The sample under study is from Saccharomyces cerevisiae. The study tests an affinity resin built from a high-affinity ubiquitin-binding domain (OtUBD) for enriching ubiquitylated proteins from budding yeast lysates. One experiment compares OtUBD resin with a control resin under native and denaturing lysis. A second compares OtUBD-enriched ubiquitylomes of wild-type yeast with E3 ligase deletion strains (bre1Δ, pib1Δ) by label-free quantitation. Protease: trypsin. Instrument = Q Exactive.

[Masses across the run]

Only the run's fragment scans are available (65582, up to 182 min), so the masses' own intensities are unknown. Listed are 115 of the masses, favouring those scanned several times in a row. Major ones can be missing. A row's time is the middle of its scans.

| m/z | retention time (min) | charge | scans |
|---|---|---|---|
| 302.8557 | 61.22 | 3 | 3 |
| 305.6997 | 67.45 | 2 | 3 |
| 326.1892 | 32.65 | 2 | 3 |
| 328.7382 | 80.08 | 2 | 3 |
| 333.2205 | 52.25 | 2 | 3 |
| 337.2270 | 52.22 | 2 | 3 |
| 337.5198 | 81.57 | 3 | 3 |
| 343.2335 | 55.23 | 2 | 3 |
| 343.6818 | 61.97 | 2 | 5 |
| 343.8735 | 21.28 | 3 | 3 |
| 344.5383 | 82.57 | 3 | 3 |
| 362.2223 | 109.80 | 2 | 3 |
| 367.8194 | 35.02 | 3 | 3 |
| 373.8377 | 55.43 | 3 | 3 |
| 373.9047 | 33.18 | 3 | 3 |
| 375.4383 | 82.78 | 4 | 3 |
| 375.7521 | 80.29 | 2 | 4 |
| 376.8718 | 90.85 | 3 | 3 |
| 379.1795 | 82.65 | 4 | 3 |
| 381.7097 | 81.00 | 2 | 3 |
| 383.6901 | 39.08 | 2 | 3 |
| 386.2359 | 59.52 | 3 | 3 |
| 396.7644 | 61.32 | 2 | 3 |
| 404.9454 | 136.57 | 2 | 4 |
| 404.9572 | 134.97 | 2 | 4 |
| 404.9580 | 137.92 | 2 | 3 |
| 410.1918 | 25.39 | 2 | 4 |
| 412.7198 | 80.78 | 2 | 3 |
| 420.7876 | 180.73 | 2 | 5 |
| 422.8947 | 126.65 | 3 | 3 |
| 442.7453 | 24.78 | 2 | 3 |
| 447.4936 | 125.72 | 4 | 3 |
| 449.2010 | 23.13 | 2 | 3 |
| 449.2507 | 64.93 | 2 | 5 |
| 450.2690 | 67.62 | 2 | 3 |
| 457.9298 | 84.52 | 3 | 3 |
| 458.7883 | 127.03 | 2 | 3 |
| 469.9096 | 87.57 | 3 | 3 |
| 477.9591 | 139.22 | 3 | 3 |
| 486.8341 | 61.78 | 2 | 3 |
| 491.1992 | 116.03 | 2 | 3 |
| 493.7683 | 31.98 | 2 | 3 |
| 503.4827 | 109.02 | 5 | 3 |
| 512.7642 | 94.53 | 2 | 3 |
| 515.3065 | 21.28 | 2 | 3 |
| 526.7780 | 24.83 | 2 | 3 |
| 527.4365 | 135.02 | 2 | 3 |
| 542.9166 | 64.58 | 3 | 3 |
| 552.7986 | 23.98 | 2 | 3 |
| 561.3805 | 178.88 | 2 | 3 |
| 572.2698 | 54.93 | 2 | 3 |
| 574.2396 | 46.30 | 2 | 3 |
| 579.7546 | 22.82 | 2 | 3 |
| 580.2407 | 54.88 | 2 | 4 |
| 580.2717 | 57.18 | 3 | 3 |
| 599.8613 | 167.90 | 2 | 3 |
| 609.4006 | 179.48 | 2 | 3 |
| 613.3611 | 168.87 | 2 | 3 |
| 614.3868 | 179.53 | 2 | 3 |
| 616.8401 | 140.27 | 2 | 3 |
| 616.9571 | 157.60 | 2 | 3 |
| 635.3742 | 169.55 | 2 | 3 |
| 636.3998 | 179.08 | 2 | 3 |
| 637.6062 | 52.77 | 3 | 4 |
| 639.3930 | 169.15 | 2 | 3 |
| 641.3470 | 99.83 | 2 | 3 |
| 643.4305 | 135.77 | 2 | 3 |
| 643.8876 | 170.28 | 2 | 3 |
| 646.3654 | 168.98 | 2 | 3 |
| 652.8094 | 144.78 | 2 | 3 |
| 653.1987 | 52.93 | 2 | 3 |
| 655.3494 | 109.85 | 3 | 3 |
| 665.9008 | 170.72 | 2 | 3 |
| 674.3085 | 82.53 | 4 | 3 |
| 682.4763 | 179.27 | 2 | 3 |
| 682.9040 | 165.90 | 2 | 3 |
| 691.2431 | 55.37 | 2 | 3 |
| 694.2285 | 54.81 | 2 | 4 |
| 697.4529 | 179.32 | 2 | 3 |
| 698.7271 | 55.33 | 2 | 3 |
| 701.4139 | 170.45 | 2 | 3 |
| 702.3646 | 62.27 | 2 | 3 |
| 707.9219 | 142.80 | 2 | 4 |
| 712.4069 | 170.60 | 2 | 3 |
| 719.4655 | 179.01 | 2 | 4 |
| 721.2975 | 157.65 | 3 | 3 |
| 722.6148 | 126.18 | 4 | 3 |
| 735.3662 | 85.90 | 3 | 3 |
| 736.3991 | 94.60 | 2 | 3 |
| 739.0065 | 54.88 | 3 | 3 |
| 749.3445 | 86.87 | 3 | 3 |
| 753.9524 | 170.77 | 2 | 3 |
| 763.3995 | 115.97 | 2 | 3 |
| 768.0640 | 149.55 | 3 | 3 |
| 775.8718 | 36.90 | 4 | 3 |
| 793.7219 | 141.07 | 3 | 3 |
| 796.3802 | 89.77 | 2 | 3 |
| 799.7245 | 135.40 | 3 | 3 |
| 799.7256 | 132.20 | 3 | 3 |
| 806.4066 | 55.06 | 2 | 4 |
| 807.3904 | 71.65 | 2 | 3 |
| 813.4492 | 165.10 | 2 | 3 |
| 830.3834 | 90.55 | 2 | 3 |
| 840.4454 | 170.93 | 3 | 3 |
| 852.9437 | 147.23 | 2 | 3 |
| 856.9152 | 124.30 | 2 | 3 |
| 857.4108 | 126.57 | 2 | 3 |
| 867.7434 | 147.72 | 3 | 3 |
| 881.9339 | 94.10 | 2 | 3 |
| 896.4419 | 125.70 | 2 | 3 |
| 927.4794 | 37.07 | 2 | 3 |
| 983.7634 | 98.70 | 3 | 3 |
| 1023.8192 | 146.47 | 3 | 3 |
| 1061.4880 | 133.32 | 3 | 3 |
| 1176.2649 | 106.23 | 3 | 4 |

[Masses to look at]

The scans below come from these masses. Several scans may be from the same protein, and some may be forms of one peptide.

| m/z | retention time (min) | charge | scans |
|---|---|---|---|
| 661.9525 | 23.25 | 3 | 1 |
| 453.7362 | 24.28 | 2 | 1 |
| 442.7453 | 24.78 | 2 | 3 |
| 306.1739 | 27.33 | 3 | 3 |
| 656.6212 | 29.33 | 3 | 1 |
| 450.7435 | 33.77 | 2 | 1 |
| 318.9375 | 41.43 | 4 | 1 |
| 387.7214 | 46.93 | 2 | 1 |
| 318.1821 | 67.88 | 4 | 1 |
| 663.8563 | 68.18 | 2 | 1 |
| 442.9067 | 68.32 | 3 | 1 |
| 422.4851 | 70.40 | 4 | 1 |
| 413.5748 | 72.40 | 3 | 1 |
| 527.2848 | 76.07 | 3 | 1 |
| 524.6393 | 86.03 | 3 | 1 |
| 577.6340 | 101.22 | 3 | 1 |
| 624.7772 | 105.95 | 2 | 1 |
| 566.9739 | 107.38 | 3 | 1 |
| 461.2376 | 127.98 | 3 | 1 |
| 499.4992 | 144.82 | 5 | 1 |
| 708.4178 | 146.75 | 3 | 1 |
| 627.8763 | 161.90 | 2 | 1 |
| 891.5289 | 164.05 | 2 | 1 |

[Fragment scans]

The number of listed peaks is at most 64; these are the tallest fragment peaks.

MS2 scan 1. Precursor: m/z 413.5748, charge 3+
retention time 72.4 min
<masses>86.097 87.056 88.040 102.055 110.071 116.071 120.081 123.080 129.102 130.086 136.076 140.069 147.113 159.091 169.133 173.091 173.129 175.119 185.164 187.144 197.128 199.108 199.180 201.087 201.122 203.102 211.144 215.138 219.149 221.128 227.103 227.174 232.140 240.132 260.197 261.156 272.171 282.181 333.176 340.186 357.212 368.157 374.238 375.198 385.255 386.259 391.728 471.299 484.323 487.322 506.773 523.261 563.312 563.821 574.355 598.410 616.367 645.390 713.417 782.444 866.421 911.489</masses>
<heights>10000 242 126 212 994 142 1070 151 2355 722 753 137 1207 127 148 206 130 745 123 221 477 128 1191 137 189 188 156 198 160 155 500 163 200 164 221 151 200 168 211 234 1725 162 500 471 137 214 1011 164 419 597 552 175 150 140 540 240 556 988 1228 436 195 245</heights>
Interpreted peaks:
147.11: y1 +K
260.20: y2 +L
374.24: y3 +N
487.32: y4 +L
574.36: y5 +S
645.39: y6 +A
782.44: y7 +H
391.73: y7++
911.49: y8 +E
506.77: y9++ +T
563.31: y10++ +L
227.17: b2 +IL
129.10: y1-H2O
130.09: y1-NH3
357.21: y3-NH3
199.18: a2
173.13: int SL-CO
187.14: int LT-CO
197.13: int LT-H2O
201.12: int SL
215.14: int LT
368.16: int TEH
86.10: imm L/I
87.06: imm N
102.06: imm E
110.07: imm H
Matches:
  ILTEHASLNLK	almost certain
Protein: Guanine-nucleotide exchange factor YEL1 (YEL1, P34225)

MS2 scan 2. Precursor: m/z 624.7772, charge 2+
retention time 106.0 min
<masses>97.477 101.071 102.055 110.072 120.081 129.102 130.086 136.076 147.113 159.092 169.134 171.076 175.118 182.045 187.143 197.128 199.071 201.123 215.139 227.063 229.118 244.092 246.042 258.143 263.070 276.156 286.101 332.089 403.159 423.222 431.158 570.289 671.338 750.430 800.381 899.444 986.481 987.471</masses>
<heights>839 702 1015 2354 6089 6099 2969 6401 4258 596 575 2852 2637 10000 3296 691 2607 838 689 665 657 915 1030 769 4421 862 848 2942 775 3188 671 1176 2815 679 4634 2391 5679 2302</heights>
Interpreted peaks:
147.11: y1 +K
276.16: y2 +E
423.22: y3 +F
570.29: y4 +F
671.34: y5 +T
800.38: y6 +E
899.44: y7 +V
986.48: y8 +S
263.07: b2 +DM(ox)
129.10: y1-H2O
130.09: y1-NH3
258.14: y2-H2O
199.07: b2-CH4SO
286.10: b3-CH4SO
332.09: b3-H2O
431.16: b4-H2O
201.12: int VE-CO
229.12: int VE
102.06: imm E
120.08: imm F
Matches:
  DM(ox)SVETFFEK	almost certain
Protein: Nucleolar complex protein 2 (NOC2, P39744)

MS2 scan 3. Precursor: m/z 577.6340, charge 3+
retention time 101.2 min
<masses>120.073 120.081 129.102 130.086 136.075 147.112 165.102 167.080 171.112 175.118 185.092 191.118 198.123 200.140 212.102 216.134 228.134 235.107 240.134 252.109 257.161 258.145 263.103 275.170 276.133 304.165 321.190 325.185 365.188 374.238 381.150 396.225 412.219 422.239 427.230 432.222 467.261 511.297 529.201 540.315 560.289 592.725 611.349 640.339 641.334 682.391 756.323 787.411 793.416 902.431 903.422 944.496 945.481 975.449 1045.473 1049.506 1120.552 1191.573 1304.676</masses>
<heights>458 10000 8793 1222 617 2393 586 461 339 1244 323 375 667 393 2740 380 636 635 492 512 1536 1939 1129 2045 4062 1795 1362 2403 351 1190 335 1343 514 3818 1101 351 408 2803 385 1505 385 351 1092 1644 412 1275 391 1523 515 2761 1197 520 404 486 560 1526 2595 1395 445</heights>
Interpreted peaks:
147.11: y1 +K
374.24: y3 +NI
511.30: y4 +H
640.34: y5 +E
787.41: y6 +F
902.43: y7 +D
1049.51: y8 +F
1120.55: y9 +A
1191.57: y10 +A
1304.68: y11 +L
216.13: b2 +KS
427.23: b4 +PN
540.32: b5 +L
611.35: b6 +A
682.39: b7 +A
944.50: b9 +FD
129.10: y1-H2O
130.09: y1-NH3
198.12: b2-H2O
167.08: int SP-H2O
185.09: int SP
200.14: int NL-CO
212.10: int PN
228.13: int NL
235.11: int FD-CO
252.11: int HN
263.10: int FD
325.19: int PNL
381.15: int EHN
396.23: int PNLA
412.22: int SPNL
467.26: int PNLAA
529.20: int DFEH
120.08: imm F
Matches:
  KSPNLAAFDFEHNIK	almost certain
Protein: Nucleolar complex protein 2 (NOC2, P39744)

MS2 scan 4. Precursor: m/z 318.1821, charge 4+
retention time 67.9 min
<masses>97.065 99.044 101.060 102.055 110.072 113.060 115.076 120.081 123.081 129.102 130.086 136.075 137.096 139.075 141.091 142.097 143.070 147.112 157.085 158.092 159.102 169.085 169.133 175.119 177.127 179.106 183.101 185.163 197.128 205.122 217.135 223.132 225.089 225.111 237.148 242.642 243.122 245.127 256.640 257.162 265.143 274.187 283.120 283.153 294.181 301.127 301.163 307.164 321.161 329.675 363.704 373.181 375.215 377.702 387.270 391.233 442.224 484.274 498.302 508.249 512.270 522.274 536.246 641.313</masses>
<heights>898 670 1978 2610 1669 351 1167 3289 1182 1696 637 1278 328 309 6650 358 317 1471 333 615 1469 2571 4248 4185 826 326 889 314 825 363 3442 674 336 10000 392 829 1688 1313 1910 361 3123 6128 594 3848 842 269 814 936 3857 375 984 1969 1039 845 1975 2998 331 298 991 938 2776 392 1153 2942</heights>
Interpreted peaks:
175.12: y1 +R
274.19: y2 +V
387.27: y3 +L
375.22: b3 +RFA
512.27: b4 +H
256.64: b4++
641.31: b5 +E
321.16: b5++
377.70: b6++ +I
442.22: b7++ +E
158.09: y1-NH3
257.16: y2-NH3
498.30: y4-H2O
179.11: b3-H2O++
484.27: a4
102.06: imm E
110.07: imm H
120.08: imm F
Matches:
  RFAHEIELVR	almost certain
Protein: Aspartate--tRNA ligase, cytoplasmic (DPS1, P04802)

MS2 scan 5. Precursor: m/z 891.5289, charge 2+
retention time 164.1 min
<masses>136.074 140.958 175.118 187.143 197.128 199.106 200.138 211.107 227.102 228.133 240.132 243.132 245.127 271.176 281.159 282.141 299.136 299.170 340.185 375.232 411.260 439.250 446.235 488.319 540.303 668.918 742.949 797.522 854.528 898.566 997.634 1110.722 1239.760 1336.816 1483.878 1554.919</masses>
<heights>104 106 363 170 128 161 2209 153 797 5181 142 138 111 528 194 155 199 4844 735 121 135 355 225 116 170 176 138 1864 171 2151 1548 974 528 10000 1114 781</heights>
Interpreted peaks:
175.12: y1 +R
375.23: y3 +SL
488.32: y4 +I
797.52: y7 +PVI
898.57: y8 +T
997.63: y9 +V
1110.72: y10 +L
1239.76: y11 +E
1336.82: y12 +P
668.92: y12++
1483.88: y13 +F
1554.92: y14 +A
228.13: b2 +NI
299.17: b3 +A
446.24: b4 +F
211.11: b2-NH3
281.16: b3-H2O
282.14: b3-NH3
200.14: a2
271.18: a3
197.13: int PV
199.11: int TP
227.10: int PE
243.13: int EL
245.13: int FP
340.19: int PEL
411.26: int LVTP
439.25: int PELV
540.30: int PELVT
Matches:
  NIAFPELVTPVIISLR	almost certain
Protein: Nucleolar complex protein 2 (NOC2, P39744)

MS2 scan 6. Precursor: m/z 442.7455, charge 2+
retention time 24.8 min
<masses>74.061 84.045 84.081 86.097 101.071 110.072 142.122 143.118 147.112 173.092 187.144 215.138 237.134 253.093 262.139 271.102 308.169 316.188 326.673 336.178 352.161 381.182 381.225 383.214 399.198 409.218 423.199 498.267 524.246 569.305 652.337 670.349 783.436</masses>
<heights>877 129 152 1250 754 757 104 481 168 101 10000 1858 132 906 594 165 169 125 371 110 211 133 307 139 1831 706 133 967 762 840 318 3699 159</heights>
Interpreted peaks:
147.11: y1 +K
262.14: y2 +D
399.20: y3 +H
498.27: y4 +V
569.31: y5 +A
670.35: y6 +T
783.44: y7 +L
215.14: b2 +TL
316.19: b3 +T
381.18: y3-H2O
652.34: y6-H2O
326.67: y6-H2O++
383.21: y7-H2O++
74.06: a1
187.14: a2
173.09: int TA
237.13: int VH
253.09: int HD
308.17: int AVH
352.16: int VHD
409.22: int TAVH
423.20: int AVHD
84.08: imm K-NH3
86.10: imm L/I
110.07: imm H
Matches:
  TLTAVHDK	almost certain
Protein: Small ribosomal subunit protein eS7A (RPS7A, P26786) (or a close relative)

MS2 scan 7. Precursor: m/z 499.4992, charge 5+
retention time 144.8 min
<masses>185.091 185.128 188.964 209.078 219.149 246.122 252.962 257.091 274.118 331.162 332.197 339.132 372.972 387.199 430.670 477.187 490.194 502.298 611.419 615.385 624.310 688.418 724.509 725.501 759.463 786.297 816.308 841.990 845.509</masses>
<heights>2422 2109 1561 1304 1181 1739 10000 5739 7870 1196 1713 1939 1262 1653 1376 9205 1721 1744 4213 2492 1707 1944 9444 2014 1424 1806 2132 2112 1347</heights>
Interpreted peaks:
845.51: y7
841.99: y15++
185.13: b2 +AL
615.39: b6
Matches:
  ALAIFVPVPSLAGFHKVQTKLTR	about even
Protein: Small ribosomal subunit protein eS7A (RPS7A, P26786), if the peptide is right

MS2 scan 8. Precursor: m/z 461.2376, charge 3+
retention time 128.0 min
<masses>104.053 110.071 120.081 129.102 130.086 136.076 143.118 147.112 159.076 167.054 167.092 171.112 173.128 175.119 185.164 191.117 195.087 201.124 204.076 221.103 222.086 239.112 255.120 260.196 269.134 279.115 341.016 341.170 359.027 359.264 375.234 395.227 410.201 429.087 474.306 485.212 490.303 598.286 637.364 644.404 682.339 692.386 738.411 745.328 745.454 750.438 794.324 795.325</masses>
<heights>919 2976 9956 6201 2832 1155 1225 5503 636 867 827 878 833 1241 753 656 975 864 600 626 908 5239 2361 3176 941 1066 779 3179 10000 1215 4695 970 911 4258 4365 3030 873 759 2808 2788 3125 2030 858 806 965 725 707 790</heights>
Interpreted peaks:
147.11: y1 +K
260.20: y2 +L
359.26: y3 +V
490.30: y4 +M
485.21: b4
745.33: b6 +LM(ox)
129.10: y1-H2O
130.09: y1-NH3
191.12: a2
104.05: imm M
110.07: imm H
120.08: imm F
Matches:
  AFHELM(ox)FMVLK	almost certain
Protein: Nucleolar complex protein 2 (NOC2, P39744)

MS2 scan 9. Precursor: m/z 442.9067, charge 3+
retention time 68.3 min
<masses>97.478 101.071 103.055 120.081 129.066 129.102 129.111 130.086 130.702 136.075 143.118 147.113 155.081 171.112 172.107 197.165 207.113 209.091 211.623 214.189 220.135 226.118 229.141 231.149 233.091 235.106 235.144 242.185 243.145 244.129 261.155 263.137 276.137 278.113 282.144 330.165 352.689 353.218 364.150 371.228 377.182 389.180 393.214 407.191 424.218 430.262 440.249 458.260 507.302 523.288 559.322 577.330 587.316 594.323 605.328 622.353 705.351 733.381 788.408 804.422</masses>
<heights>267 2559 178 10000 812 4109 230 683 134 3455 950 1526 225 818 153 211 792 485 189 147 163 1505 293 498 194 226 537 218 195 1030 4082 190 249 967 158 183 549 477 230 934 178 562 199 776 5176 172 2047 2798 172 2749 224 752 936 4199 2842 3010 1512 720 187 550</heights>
Interpreted peaks:
147.11: y1 +K
261.16: y2 +N
424.22: y3 +Y
523.29: y4 +V
594.32: y5 +A
242.19: b2 +KL
371.23: b3 +E
458.26: b4 +S
605.33: b5 +F
733.38: b6 +Q
804.42: b7 +A
129.10: y1-H2O
130.09: y1-NH3
243.15: y2-H2O
244.13: y2-NH3
407.19: y3-NH3
705.35: y6-NH3
353.22: b3-H2O
440.25: b4-H2O
587.32: b5-H2O
214.19: a2
430.26: a4
577.33: a5
143.12: int AV-CO
171.11: int AV
207.11: int SF-CO
235.11: int SF
235.14: int VY-CO
263.14: int VY
278.11: int YN
330.17: int LES
364.15: int ESF
377.18: int VYN
101.07: imm Q
120.08: imm F
136.08: imm Y
Matches:
  KLESFQAVYNK	almost certain
Protein: Small ribosomal subunit protein eS7A (RPS7A, P26786) (or a close relative)

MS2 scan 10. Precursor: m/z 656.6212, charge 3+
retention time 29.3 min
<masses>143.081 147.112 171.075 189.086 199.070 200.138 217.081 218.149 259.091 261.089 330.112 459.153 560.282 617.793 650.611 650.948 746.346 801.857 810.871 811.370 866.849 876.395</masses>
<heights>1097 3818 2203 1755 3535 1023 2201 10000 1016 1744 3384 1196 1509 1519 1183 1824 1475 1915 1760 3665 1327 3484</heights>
Interpreted peaks:
147.11: y1 +K
218.15: y2 +A
560.28: y9++
617.79: y10++ +D
746.35: y12++ +EQ
810.87: y13++ +E
876.40: y14++ +M
217.08: b2 +ES
200.14: y2-H2O
801.86: y13-H2O++
199.07: b2-H2O
330.11: b3-H2O
459.15: b4-H2O
866.85: b14-H2O++
189.09: a2
650.61: precursor-H2O+++
650.95: precursor-NH3+++
259.09: int EE
261.09: int ME
Matches:
  ESMEEQDKERETEEAK	highly likely
Protein: Nucleolar complex protein 2 (NOC2, P39744)

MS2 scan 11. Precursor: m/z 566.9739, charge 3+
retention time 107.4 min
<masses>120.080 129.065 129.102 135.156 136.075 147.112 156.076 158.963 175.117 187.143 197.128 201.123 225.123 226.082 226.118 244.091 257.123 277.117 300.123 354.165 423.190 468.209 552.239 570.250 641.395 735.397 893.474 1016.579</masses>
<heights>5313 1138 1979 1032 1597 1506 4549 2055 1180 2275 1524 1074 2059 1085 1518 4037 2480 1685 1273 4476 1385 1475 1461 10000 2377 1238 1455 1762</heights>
Interpreted peaks:
156.08: y1 +H
257.12: y2 +T
129.07: y2++
570.25: y5 +PSE
641.40: b6
1016.58: b9 +VFE
552.24: y5-H2O
197.13: b2-H2O
187.14: a2
277.12: int FE
120.08: imm F
Matches:
  LTGKQIVFEIPSETH	highly likely
Protein: Small ribosomal subunit protein eS7A (RPS7A, P26786)

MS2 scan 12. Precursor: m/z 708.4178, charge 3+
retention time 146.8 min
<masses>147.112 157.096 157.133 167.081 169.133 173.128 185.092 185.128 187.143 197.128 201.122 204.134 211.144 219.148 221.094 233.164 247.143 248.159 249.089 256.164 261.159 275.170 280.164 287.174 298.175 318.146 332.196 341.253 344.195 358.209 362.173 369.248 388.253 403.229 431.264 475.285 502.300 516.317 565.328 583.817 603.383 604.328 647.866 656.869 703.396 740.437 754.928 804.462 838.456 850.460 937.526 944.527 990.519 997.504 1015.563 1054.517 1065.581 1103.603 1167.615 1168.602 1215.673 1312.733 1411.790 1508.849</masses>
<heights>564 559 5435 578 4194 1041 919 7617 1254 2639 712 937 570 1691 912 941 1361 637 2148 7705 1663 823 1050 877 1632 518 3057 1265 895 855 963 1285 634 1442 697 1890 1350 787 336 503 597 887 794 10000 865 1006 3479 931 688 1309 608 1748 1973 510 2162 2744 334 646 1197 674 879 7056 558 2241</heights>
Interpreted peaks:
147.11: y1 +K
248.16: y2 +T
475.29: y4 +VQ
603.38: y5 +K
740.44: y6 +H
944.53: y8 +GF
1015.56: y9 +A
1215.67: y11 +SL
1312.73: y12 +P
656.87: y12++
1411.79: y13 +V
1508.85: y14 +P
754.93: y14++
804.46: y15++ +V
185.13: b2 +AL
256.16: b3 +A
369.25: b4 +I
516.32: b5 +F
358.21: y3-H2O
647.87: y12-H2O++
157.13: a2
341.25: a4
157.10: int PS-CO
167.08: int PS-H2O
169.13: int VP-CO
173.13: int SL-CO
185.09: int PS
197.13: int VP
201.12: int SL
219.15: int FV-CO
233.16: int IF-CO
247.14: int FV
261.16: int IF
280.16: int PSL-H2O
298.18: int PSL
332.20: int AIF
344.20: int FVP
431.26: int AIFV
565.33: int PVPSLA
Matches:
  ALAIFVPVPSLAGFHKVQTK	almost certain
Protein: Small ribosomal subunit protein eS7A (RPS7A, P26786)

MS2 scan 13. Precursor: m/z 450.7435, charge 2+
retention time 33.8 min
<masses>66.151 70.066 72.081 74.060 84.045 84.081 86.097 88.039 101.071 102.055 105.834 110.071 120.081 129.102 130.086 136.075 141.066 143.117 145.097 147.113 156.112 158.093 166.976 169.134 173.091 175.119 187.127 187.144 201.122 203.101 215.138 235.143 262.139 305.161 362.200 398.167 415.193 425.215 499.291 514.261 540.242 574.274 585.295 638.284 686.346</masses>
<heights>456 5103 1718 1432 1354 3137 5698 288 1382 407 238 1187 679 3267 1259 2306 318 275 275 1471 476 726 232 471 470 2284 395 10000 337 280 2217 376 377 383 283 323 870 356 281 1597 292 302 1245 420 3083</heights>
Relative to scan 6, this peptide measures about 16.00 Da heavier. The peaks in common include that scan's b2, y1 and y2. Moved by the same mass: scan 6's y3 to 415.19, y4 to 514.26, y5 to 585.30, y6 to 686.35.
Interpreted peaks:
147.11: y1 +K
262.14: y2 +D
415.19: y3 +H(ox)
514.26: y4 +V
585.30: y5 +A
686.35: y6 +T
215.14: b2 +TL
129.10: y1-H2O
130.09: y1-NH3
398.17: y3-NH3
74.06: a1
187.14: a2
145.10: int TA-CO
173.09: int TA
425.22: int TAVH(ox)
72.08: imm V
84.08: imm K-NH3
86.10: imm L/I
88.04: imm D
110.07: imm H
Matches:
  TLTAVH(ox)DK	highly likely
Protein: Small ribosomal subunit protein eS7A (RPS7A, P26786) (or a close relative)

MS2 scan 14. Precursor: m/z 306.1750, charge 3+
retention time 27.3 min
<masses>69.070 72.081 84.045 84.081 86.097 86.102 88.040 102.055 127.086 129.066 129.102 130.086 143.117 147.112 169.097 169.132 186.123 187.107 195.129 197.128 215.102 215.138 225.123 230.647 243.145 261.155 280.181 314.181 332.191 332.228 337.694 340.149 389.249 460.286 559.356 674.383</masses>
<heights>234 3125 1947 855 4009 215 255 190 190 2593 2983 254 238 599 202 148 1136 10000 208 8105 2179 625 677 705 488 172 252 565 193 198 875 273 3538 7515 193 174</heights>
Interpreted peaks:
147.11: y1 +K
332.23: y3 +GK
389.25: y4 +G
195.13: y4++
460.29: y5 +A
230.65: y5++
559.36: y6 +V
280.18: y6++
674.38: y7 +D
337.69: y7++
129.10: y1-H2O
130.09: y1-NH3
225.12: b2-H2O
340.15: b3-H2O
102.06: a1
215.14: a2
129.07: int AG
186.12: int GK
187.11: int DV-CO
215.10: int DV
243.15: int GGK
314.18: int AGGK
72.08: imm V
84.05: imm E-H2O
84.08: imm K-NH3
86.10: imm L/I
88.04: imm D
Matches:
  EIDVAGGKK	almost certain
Protein: Small ribosomal subunit protein eS7A (RPS7A, P26786)

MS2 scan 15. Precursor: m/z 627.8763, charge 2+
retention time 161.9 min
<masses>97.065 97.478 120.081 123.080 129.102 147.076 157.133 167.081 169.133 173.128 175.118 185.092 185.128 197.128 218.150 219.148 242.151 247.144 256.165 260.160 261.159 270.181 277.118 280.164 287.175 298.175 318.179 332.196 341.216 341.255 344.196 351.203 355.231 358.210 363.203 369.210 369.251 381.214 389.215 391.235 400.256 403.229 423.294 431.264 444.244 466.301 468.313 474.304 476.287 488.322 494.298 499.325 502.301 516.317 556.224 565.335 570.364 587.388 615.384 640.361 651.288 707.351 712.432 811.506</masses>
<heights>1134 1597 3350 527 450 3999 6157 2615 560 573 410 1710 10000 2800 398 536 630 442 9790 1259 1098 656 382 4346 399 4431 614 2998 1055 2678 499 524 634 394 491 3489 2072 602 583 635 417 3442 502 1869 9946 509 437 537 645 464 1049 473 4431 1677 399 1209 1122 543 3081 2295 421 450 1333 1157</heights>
Relative to scan 12, the neutral mass is about 868.49 Da lighter. The peaks in common include scan 12's b2, b3, b4 and b5. Shifted by that mass: that scan's y12 to 444.24 (y5 here), y14 to 640.36 (y7 here).
Interpreted peaks:
147.08: y2 +AG
260.16: y3 +L
444.24: y5 +PS
640.36: y7 +PV
185.13: b2 +AL
256.17: b3 +A
369.25: b4 +I
516.32: b5 +F
615.38: b6 +V
712.43: b7 +P
811.51: b8 +V
242.15: y3-H2O
157.13: a2
341.26: a4
488.32: a5
587.39: a6
167.08: int PS-H2O
169.13: int VP-CO
185.09: int PS
197.13: int VP
219.15: int FV-CO
247.14: int FV
261.16: int IF
280.16: int PSL-H2O
298.18: int PSL
332.20: int AIF
344.20: int FVP
369.21: int PSLA
381.21: int PVPS
431.26: int AIFV
494.30: int PVPSL
565.34: int PVPSLA
120.08: imm F
Matches:
  ALAIFVPVPSLAG	almost certain
Protein: Small ribosomal subunit protein eS7A (RPS7A, P26786)

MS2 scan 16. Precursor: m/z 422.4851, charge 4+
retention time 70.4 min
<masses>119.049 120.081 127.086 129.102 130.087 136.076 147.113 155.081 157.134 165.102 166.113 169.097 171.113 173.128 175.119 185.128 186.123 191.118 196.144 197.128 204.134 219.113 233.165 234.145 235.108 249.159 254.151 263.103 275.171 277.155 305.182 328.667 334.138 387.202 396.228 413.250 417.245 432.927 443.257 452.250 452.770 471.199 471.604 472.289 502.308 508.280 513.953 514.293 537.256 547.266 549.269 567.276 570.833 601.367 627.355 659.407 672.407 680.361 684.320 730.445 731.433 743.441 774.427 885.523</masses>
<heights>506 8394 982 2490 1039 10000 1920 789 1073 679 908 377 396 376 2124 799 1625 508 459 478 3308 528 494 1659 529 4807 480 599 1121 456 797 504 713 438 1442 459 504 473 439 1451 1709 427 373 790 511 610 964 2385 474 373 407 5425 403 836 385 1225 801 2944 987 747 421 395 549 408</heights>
Interpreted peaks:
175.12: y1 +R
166.11: y2++ +R
396.23: y6++
452.77: y7++ +I
502.31: y8++ +V
570.83: y9++ +H
432.93: y10+++ +R
513.95: y12+++ +QD
547.27: b4
684.32: b5 +H
627.36: y5-NH3
774.43: y6-NH3
537.26: int QDRH
120.08: imm F
Matches:
  FQDRHVIFLAERR	almost certain
Protein: Small ribosomal subunit protein eS7A (RPS7A, P26786)

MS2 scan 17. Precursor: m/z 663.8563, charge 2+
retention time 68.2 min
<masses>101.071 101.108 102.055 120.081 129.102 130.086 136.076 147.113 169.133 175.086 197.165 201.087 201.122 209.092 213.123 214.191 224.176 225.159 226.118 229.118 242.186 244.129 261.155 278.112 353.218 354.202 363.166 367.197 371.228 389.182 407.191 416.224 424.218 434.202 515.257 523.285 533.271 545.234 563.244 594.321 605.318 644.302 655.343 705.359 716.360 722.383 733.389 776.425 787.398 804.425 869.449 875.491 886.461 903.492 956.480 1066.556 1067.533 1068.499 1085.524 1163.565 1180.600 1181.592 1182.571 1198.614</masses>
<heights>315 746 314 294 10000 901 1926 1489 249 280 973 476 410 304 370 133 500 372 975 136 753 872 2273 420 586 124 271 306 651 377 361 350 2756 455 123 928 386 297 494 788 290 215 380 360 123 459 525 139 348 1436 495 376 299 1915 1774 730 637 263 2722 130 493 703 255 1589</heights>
Same neutral mass as scan 9, at another charge and at about the same time. Shared peaks include scan 9's b3, b6, b7, y1, y2, y3, y4 and y5.
Interpreted peaks:
147.11: y1 +K
261.16: y2 +N
424.22: y3 +Y
523.29: y4 +V
594.32: y5 +A
722.38: y6 +Q
869.45: y7 +F
956.48: y8 +S
1085.52: y9 +E
1198.61: y10 +L
242.19: b2 +KL
371.23: b3 +E
733.39: b6 +SFQ
367.20: b6++
804.43: b7 +A
903.49: b8 +V
1066.56: b9 +Y
1180.60: b10 +N
129.10: y1-H2O
130.09: y1-NH3
244.13: y2-NH3
407.19: y3-NH3
705.36: y6-NH3
1068.50: y9-NH3
1181.59: y10-NH3
224.18: b2-H2O
225.16: b2-NH3
353.22: b3-H2O
354.20: b3-NH3
716.36: b6-NH3
787.40: b7-NH3
886.46: b8-NH3
1163.57: b10-NH3
101.11: a1
214.19: a2
776.43: a7
655.34: precursor-NH3++
278.11: int YN
363.17: int SFQ
434.20: int SFQA
101.07: imm Q
102.06: imm E
120.08: imm F
136.08: imm Y
Matches:
  KLESFQAVYNK	almost certain
Protein: Small ribosomal subunit protein eS7A (RPS7A, P26786) (or a close relative)

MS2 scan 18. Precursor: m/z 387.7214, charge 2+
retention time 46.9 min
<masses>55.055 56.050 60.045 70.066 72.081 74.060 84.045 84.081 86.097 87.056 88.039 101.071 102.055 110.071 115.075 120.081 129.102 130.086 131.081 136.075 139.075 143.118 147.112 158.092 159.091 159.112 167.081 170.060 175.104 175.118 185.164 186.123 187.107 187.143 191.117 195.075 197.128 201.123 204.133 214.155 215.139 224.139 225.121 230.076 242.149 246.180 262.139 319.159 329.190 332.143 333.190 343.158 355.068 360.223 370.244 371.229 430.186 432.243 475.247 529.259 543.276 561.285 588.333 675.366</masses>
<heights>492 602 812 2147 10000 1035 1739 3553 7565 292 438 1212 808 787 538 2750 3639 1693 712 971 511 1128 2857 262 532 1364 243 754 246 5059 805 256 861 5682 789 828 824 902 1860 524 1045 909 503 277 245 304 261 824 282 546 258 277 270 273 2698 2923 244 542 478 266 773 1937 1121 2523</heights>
Interpreted peaks:
147.11: y1 +K
246.18: y2 +V
360.22: y3 +N
475.25: y4 +D
588.33: y5 +L
675.37: y6 +S
187.11: b2 +VS
529.26: b5 +LDN
129.10: y1-H2O
130.09: y1-NH3
159.11: a2
343.16: int LDN
60.05: imm S
72.08: imm V
84.08: imm K-NH3
86.10: imm L/I
87.06: imm N
88.04: imm D
Matches:
  VSLDNVK	almost certain
Protein: Malate synthase 1 (MLS1, P30952)

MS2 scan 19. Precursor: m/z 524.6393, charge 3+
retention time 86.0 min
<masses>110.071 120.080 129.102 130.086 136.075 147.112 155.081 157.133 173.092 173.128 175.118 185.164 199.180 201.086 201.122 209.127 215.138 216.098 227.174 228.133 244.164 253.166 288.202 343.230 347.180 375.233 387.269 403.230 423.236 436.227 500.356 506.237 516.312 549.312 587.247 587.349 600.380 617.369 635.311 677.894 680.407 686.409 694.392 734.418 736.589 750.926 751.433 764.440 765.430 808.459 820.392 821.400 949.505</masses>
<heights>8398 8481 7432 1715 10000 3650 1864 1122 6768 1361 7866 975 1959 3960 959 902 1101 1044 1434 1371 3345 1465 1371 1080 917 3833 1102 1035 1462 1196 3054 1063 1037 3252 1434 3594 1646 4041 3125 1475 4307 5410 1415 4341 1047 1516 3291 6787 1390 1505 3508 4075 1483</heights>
Interpreted peaks:
175.12: y1 +R
288.20: y2 +I
375.23: y3 +S
617.37: y4 +K(gg)
764.44: y5 +F
686.41: y10++
750.93: y11++ +E
201.09: b2 +AE
680.41: b6
808.46: b7 +Q
677.89: y10-NH3++
549.31: b5-H2O
173.09: a2
120.08: imm F
Matches:
  AELRPLQFK(gg)SIR	highly likely
Protein: Small ribosomal subunit protein eS7A (RPS7A, P26786)

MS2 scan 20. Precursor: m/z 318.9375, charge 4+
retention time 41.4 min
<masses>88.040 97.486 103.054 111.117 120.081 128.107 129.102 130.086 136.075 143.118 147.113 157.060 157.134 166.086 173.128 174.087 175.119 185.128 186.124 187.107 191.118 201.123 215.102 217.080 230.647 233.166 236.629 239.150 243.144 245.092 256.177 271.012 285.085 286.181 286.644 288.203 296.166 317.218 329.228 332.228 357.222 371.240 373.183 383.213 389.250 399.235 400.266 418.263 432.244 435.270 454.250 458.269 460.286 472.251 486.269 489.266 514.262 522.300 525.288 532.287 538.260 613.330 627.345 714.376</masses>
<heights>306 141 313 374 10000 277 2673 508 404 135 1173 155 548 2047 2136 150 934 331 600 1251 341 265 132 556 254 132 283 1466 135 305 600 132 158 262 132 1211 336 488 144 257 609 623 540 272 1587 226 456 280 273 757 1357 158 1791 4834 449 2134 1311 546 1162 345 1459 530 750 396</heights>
Against scan 14, the neutral mass is about 356.22 Da heavier. Shared peaks include scan 14's y1, y3, y4, y5 and y5++.
Interpreted peaks:
147.11: y1 +K
332.23: y3 +GK
389.25: y4 +G
460.29: y5 +A
230.65: y5++
201.12: b2 +SI
357.22: b3 +R
486.27: b4 +E
714.38: b6 +ID
129.10: y1-H2O
130.09: y1-NH3
371.24: y4-H2O
173.13: a2
329.23: a3
458.27: a4
88.04: imm D
Matches:
  SIREIDVAGGKK	almost certain
Protein: Small ribosomal subunit protein eS7A (RPS7A, P26786)

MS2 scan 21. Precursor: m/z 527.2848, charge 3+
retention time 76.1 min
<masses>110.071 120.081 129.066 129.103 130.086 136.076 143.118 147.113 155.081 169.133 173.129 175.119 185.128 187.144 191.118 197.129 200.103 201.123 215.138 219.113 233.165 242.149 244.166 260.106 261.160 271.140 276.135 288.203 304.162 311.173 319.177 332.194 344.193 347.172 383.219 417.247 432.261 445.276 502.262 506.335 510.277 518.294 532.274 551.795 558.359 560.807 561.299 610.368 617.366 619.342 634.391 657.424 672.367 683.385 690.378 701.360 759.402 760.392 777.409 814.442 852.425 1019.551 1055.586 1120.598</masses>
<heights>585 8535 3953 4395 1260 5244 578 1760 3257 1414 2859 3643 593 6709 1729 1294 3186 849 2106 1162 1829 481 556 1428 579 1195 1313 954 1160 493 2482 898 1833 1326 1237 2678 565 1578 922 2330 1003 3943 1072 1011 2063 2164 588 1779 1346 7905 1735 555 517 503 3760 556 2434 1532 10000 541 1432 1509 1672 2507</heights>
Interpreted peaks:
175.12: y1 +R
304.16: y2 +E
417.25: y3 +L
518.29: y4 +T
619.34: y5 +T
690.38: y6 +A
777.41: y7 +S
1019.55: y8 +K(gg)
510.28: y8++
1120.60: y9 +T
560.81: y9++
129.07: b2 +AG
200.10: b3 +A
347.17: b4 +F
561.30: b6 +IT
672.37: y6-H2O
759.40: y7-H2O
760.39: y7-NH3
551.80: y9-H2O++
319.18: a4
187.14: int IT-CO
191.12: int AF-CO
197.13: int IT-H2O
215.14: int IT
219.11: int AF
233.17: int FI-CO
261.16: int FI
276.14: int GAF
344.19: int TK(gg)
502.26: int TK(gg)SA
120.08: imm F
Matches:
  AGAFITK(gg)SATTLER	highly likely
Protein: Dihydroorotate dehydrogenase (fumarate) (URA1, P28272)

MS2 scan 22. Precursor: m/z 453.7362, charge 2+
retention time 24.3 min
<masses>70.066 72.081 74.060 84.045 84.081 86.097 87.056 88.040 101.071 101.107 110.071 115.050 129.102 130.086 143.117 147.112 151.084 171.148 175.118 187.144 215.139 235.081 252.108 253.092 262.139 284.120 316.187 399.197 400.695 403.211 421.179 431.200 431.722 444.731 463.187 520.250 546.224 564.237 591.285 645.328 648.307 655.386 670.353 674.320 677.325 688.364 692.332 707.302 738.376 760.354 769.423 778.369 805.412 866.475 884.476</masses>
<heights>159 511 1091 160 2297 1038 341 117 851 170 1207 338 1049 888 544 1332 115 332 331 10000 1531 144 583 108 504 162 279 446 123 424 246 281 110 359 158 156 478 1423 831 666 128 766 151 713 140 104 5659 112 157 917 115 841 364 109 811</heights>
Compared with scan 6, the neutral mass is about 21.98 Da heavier. Recurring here: scan 6's b2, b3 and y1. Shifted by that mass: that scan's y2 to 284.12, y3 to 421.18, y4 to 520.25, y5 to 591.29, y6 to 692.33.
Interpreted peaks:
147.11: y1 +K
284.12: y2 +D(na)
421.18: y3 +H
520.25: y4 +V
591.29: y5 +A
692.33: y6 +T
805.41: y7 +L
403.21: y7++
215.14: b2 +TL
316.19: b3 +T
760.35: b7
129.10: y1-H2O
130.09: y1-NH3
674.32: y6-H2O
74.06: a1
187.14: a2
444.73: precursor-H2O++
72.08: imm V
84.08: imm K-NH3
86.10: imm L/I
101.11: imm K
110.07: imm H
Matches:
  TLTAVHDK with a sodium ion in place of a proton (+21.982 Da); the site is not settled	highly likely
Protein: Small ribosomal subunit protein eS7A (RPS7A, P26786) (or a close relative)

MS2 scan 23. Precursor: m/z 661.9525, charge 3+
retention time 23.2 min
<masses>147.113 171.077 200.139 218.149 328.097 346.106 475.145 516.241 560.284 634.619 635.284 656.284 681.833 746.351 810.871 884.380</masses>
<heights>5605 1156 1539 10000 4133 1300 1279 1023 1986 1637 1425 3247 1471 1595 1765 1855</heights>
Against scan 10, the neutral mass is about 15.99 Da heavier. The peaks in common include that scan's y1, y2, y9++, y12++ and y13++. Shifted by that mass, divided by the ion's charge: scan 10's y14++ to 884.38.
Interpreted peaks:
147.11: y1 +K
218.15: y2 +A
560.28: y9++
681.83: y11++ +QD
746.35: y12++ +E
810.87: y13++ +E
884.38: y14++ +M(ox)
200.14: y2-H2O
346.11: b3-H2O
475.15: b4-H2O
656.28: precursor-NH3+++
516.24: int ERET
Matches:
  ESM(ox)EEQDKERETEEAK	highly likely
Protein: Nucleolar complex protein 2 (NOC2, P39744)

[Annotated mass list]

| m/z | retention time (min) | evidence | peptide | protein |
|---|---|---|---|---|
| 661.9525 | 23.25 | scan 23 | ESM(ox)EEQDKERETEEAK | NOC2 |
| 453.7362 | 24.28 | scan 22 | TLTAVHDK, carrying a sodium ion in place of a proton (+21.982 Da) at an undetermined site | RPS7A (or a close relative) |
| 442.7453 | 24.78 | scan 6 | TLTAVHDK | RPS7A (or a close relative) |
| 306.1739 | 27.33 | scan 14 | EIDVAGGKK | RPS7A |
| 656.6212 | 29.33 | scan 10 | ESMEEQDKERETEEAK | NOC2 |
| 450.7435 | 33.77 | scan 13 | TLTAVH(ox)DK | RPS7A (or a close relative) |
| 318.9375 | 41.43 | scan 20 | SIREIDVAGGKK | RPS7A |
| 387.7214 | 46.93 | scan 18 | VSLDNVK | MLS1 |
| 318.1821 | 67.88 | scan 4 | RFAHEIELVR | DPS1 |
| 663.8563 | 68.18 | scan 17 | KLESFQAVYNK | RPS7A (or a close relative) |
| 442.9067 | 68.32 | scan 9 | KLESFQAVYNK | RPS7A (or a close relative) |
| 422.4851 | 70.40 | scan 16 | FQDRHVIFLAERR | RPS7A |
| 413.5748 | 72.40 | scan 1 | ILTEHASLNLK | YEL1 |
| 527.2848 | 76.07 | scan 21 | AGAFITK(gg)SATTLER | URA1 |
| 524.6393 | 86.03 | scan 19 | AELRPLQFK(gg)SIR | RPS7A |
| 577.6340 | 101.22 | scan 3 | KSPNLAAFDFEHNIK | NOC2 |
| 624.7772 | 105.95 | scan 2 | DM(ox)SVETFFEK | NOC2 |
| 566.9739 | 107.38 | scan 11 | LTGKQIVFEIPSETH | RPS7A |
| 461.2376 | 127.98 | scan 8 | AFHELM(ox)FMVLK | NOC2 |
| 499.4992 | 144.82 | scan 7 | ALAIFVPVPSLAGFHKVQTKLTR (uncertain) | RPS7A, if the peptide is right |
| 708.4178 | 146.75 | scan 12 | ALAIFVPVPSLAGFHKVQTK | RPS7A |
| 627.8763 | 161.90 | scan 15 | ALAIFVPVPSLAG | RPS7A |
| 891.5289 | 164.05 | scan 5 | NIAFPELVTPVIISLR | NOC2 |

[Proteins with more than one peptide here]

- Scans 2, 3, 5, 8, 10 and 23: 5 peptides of Nucleolar complex protein 2 (NOC2, P39744). These scans cover residues 68-77, 230-240, 534-548, 581-596 and 676-691 of its 710 residues.
- Scans 6, 9, 11, 12, 13, 14, 15, 16, 17, 19, 20 and 22: 9 peptides of Small ribosomal subunit protein eS7A (RPS7A, P26786). These scans cover residues 36-76, 85-97, 117-124 and 165-190 of its 190 residues. 2 of the peptides could also come from a close relative. Scan 7 may belong here too.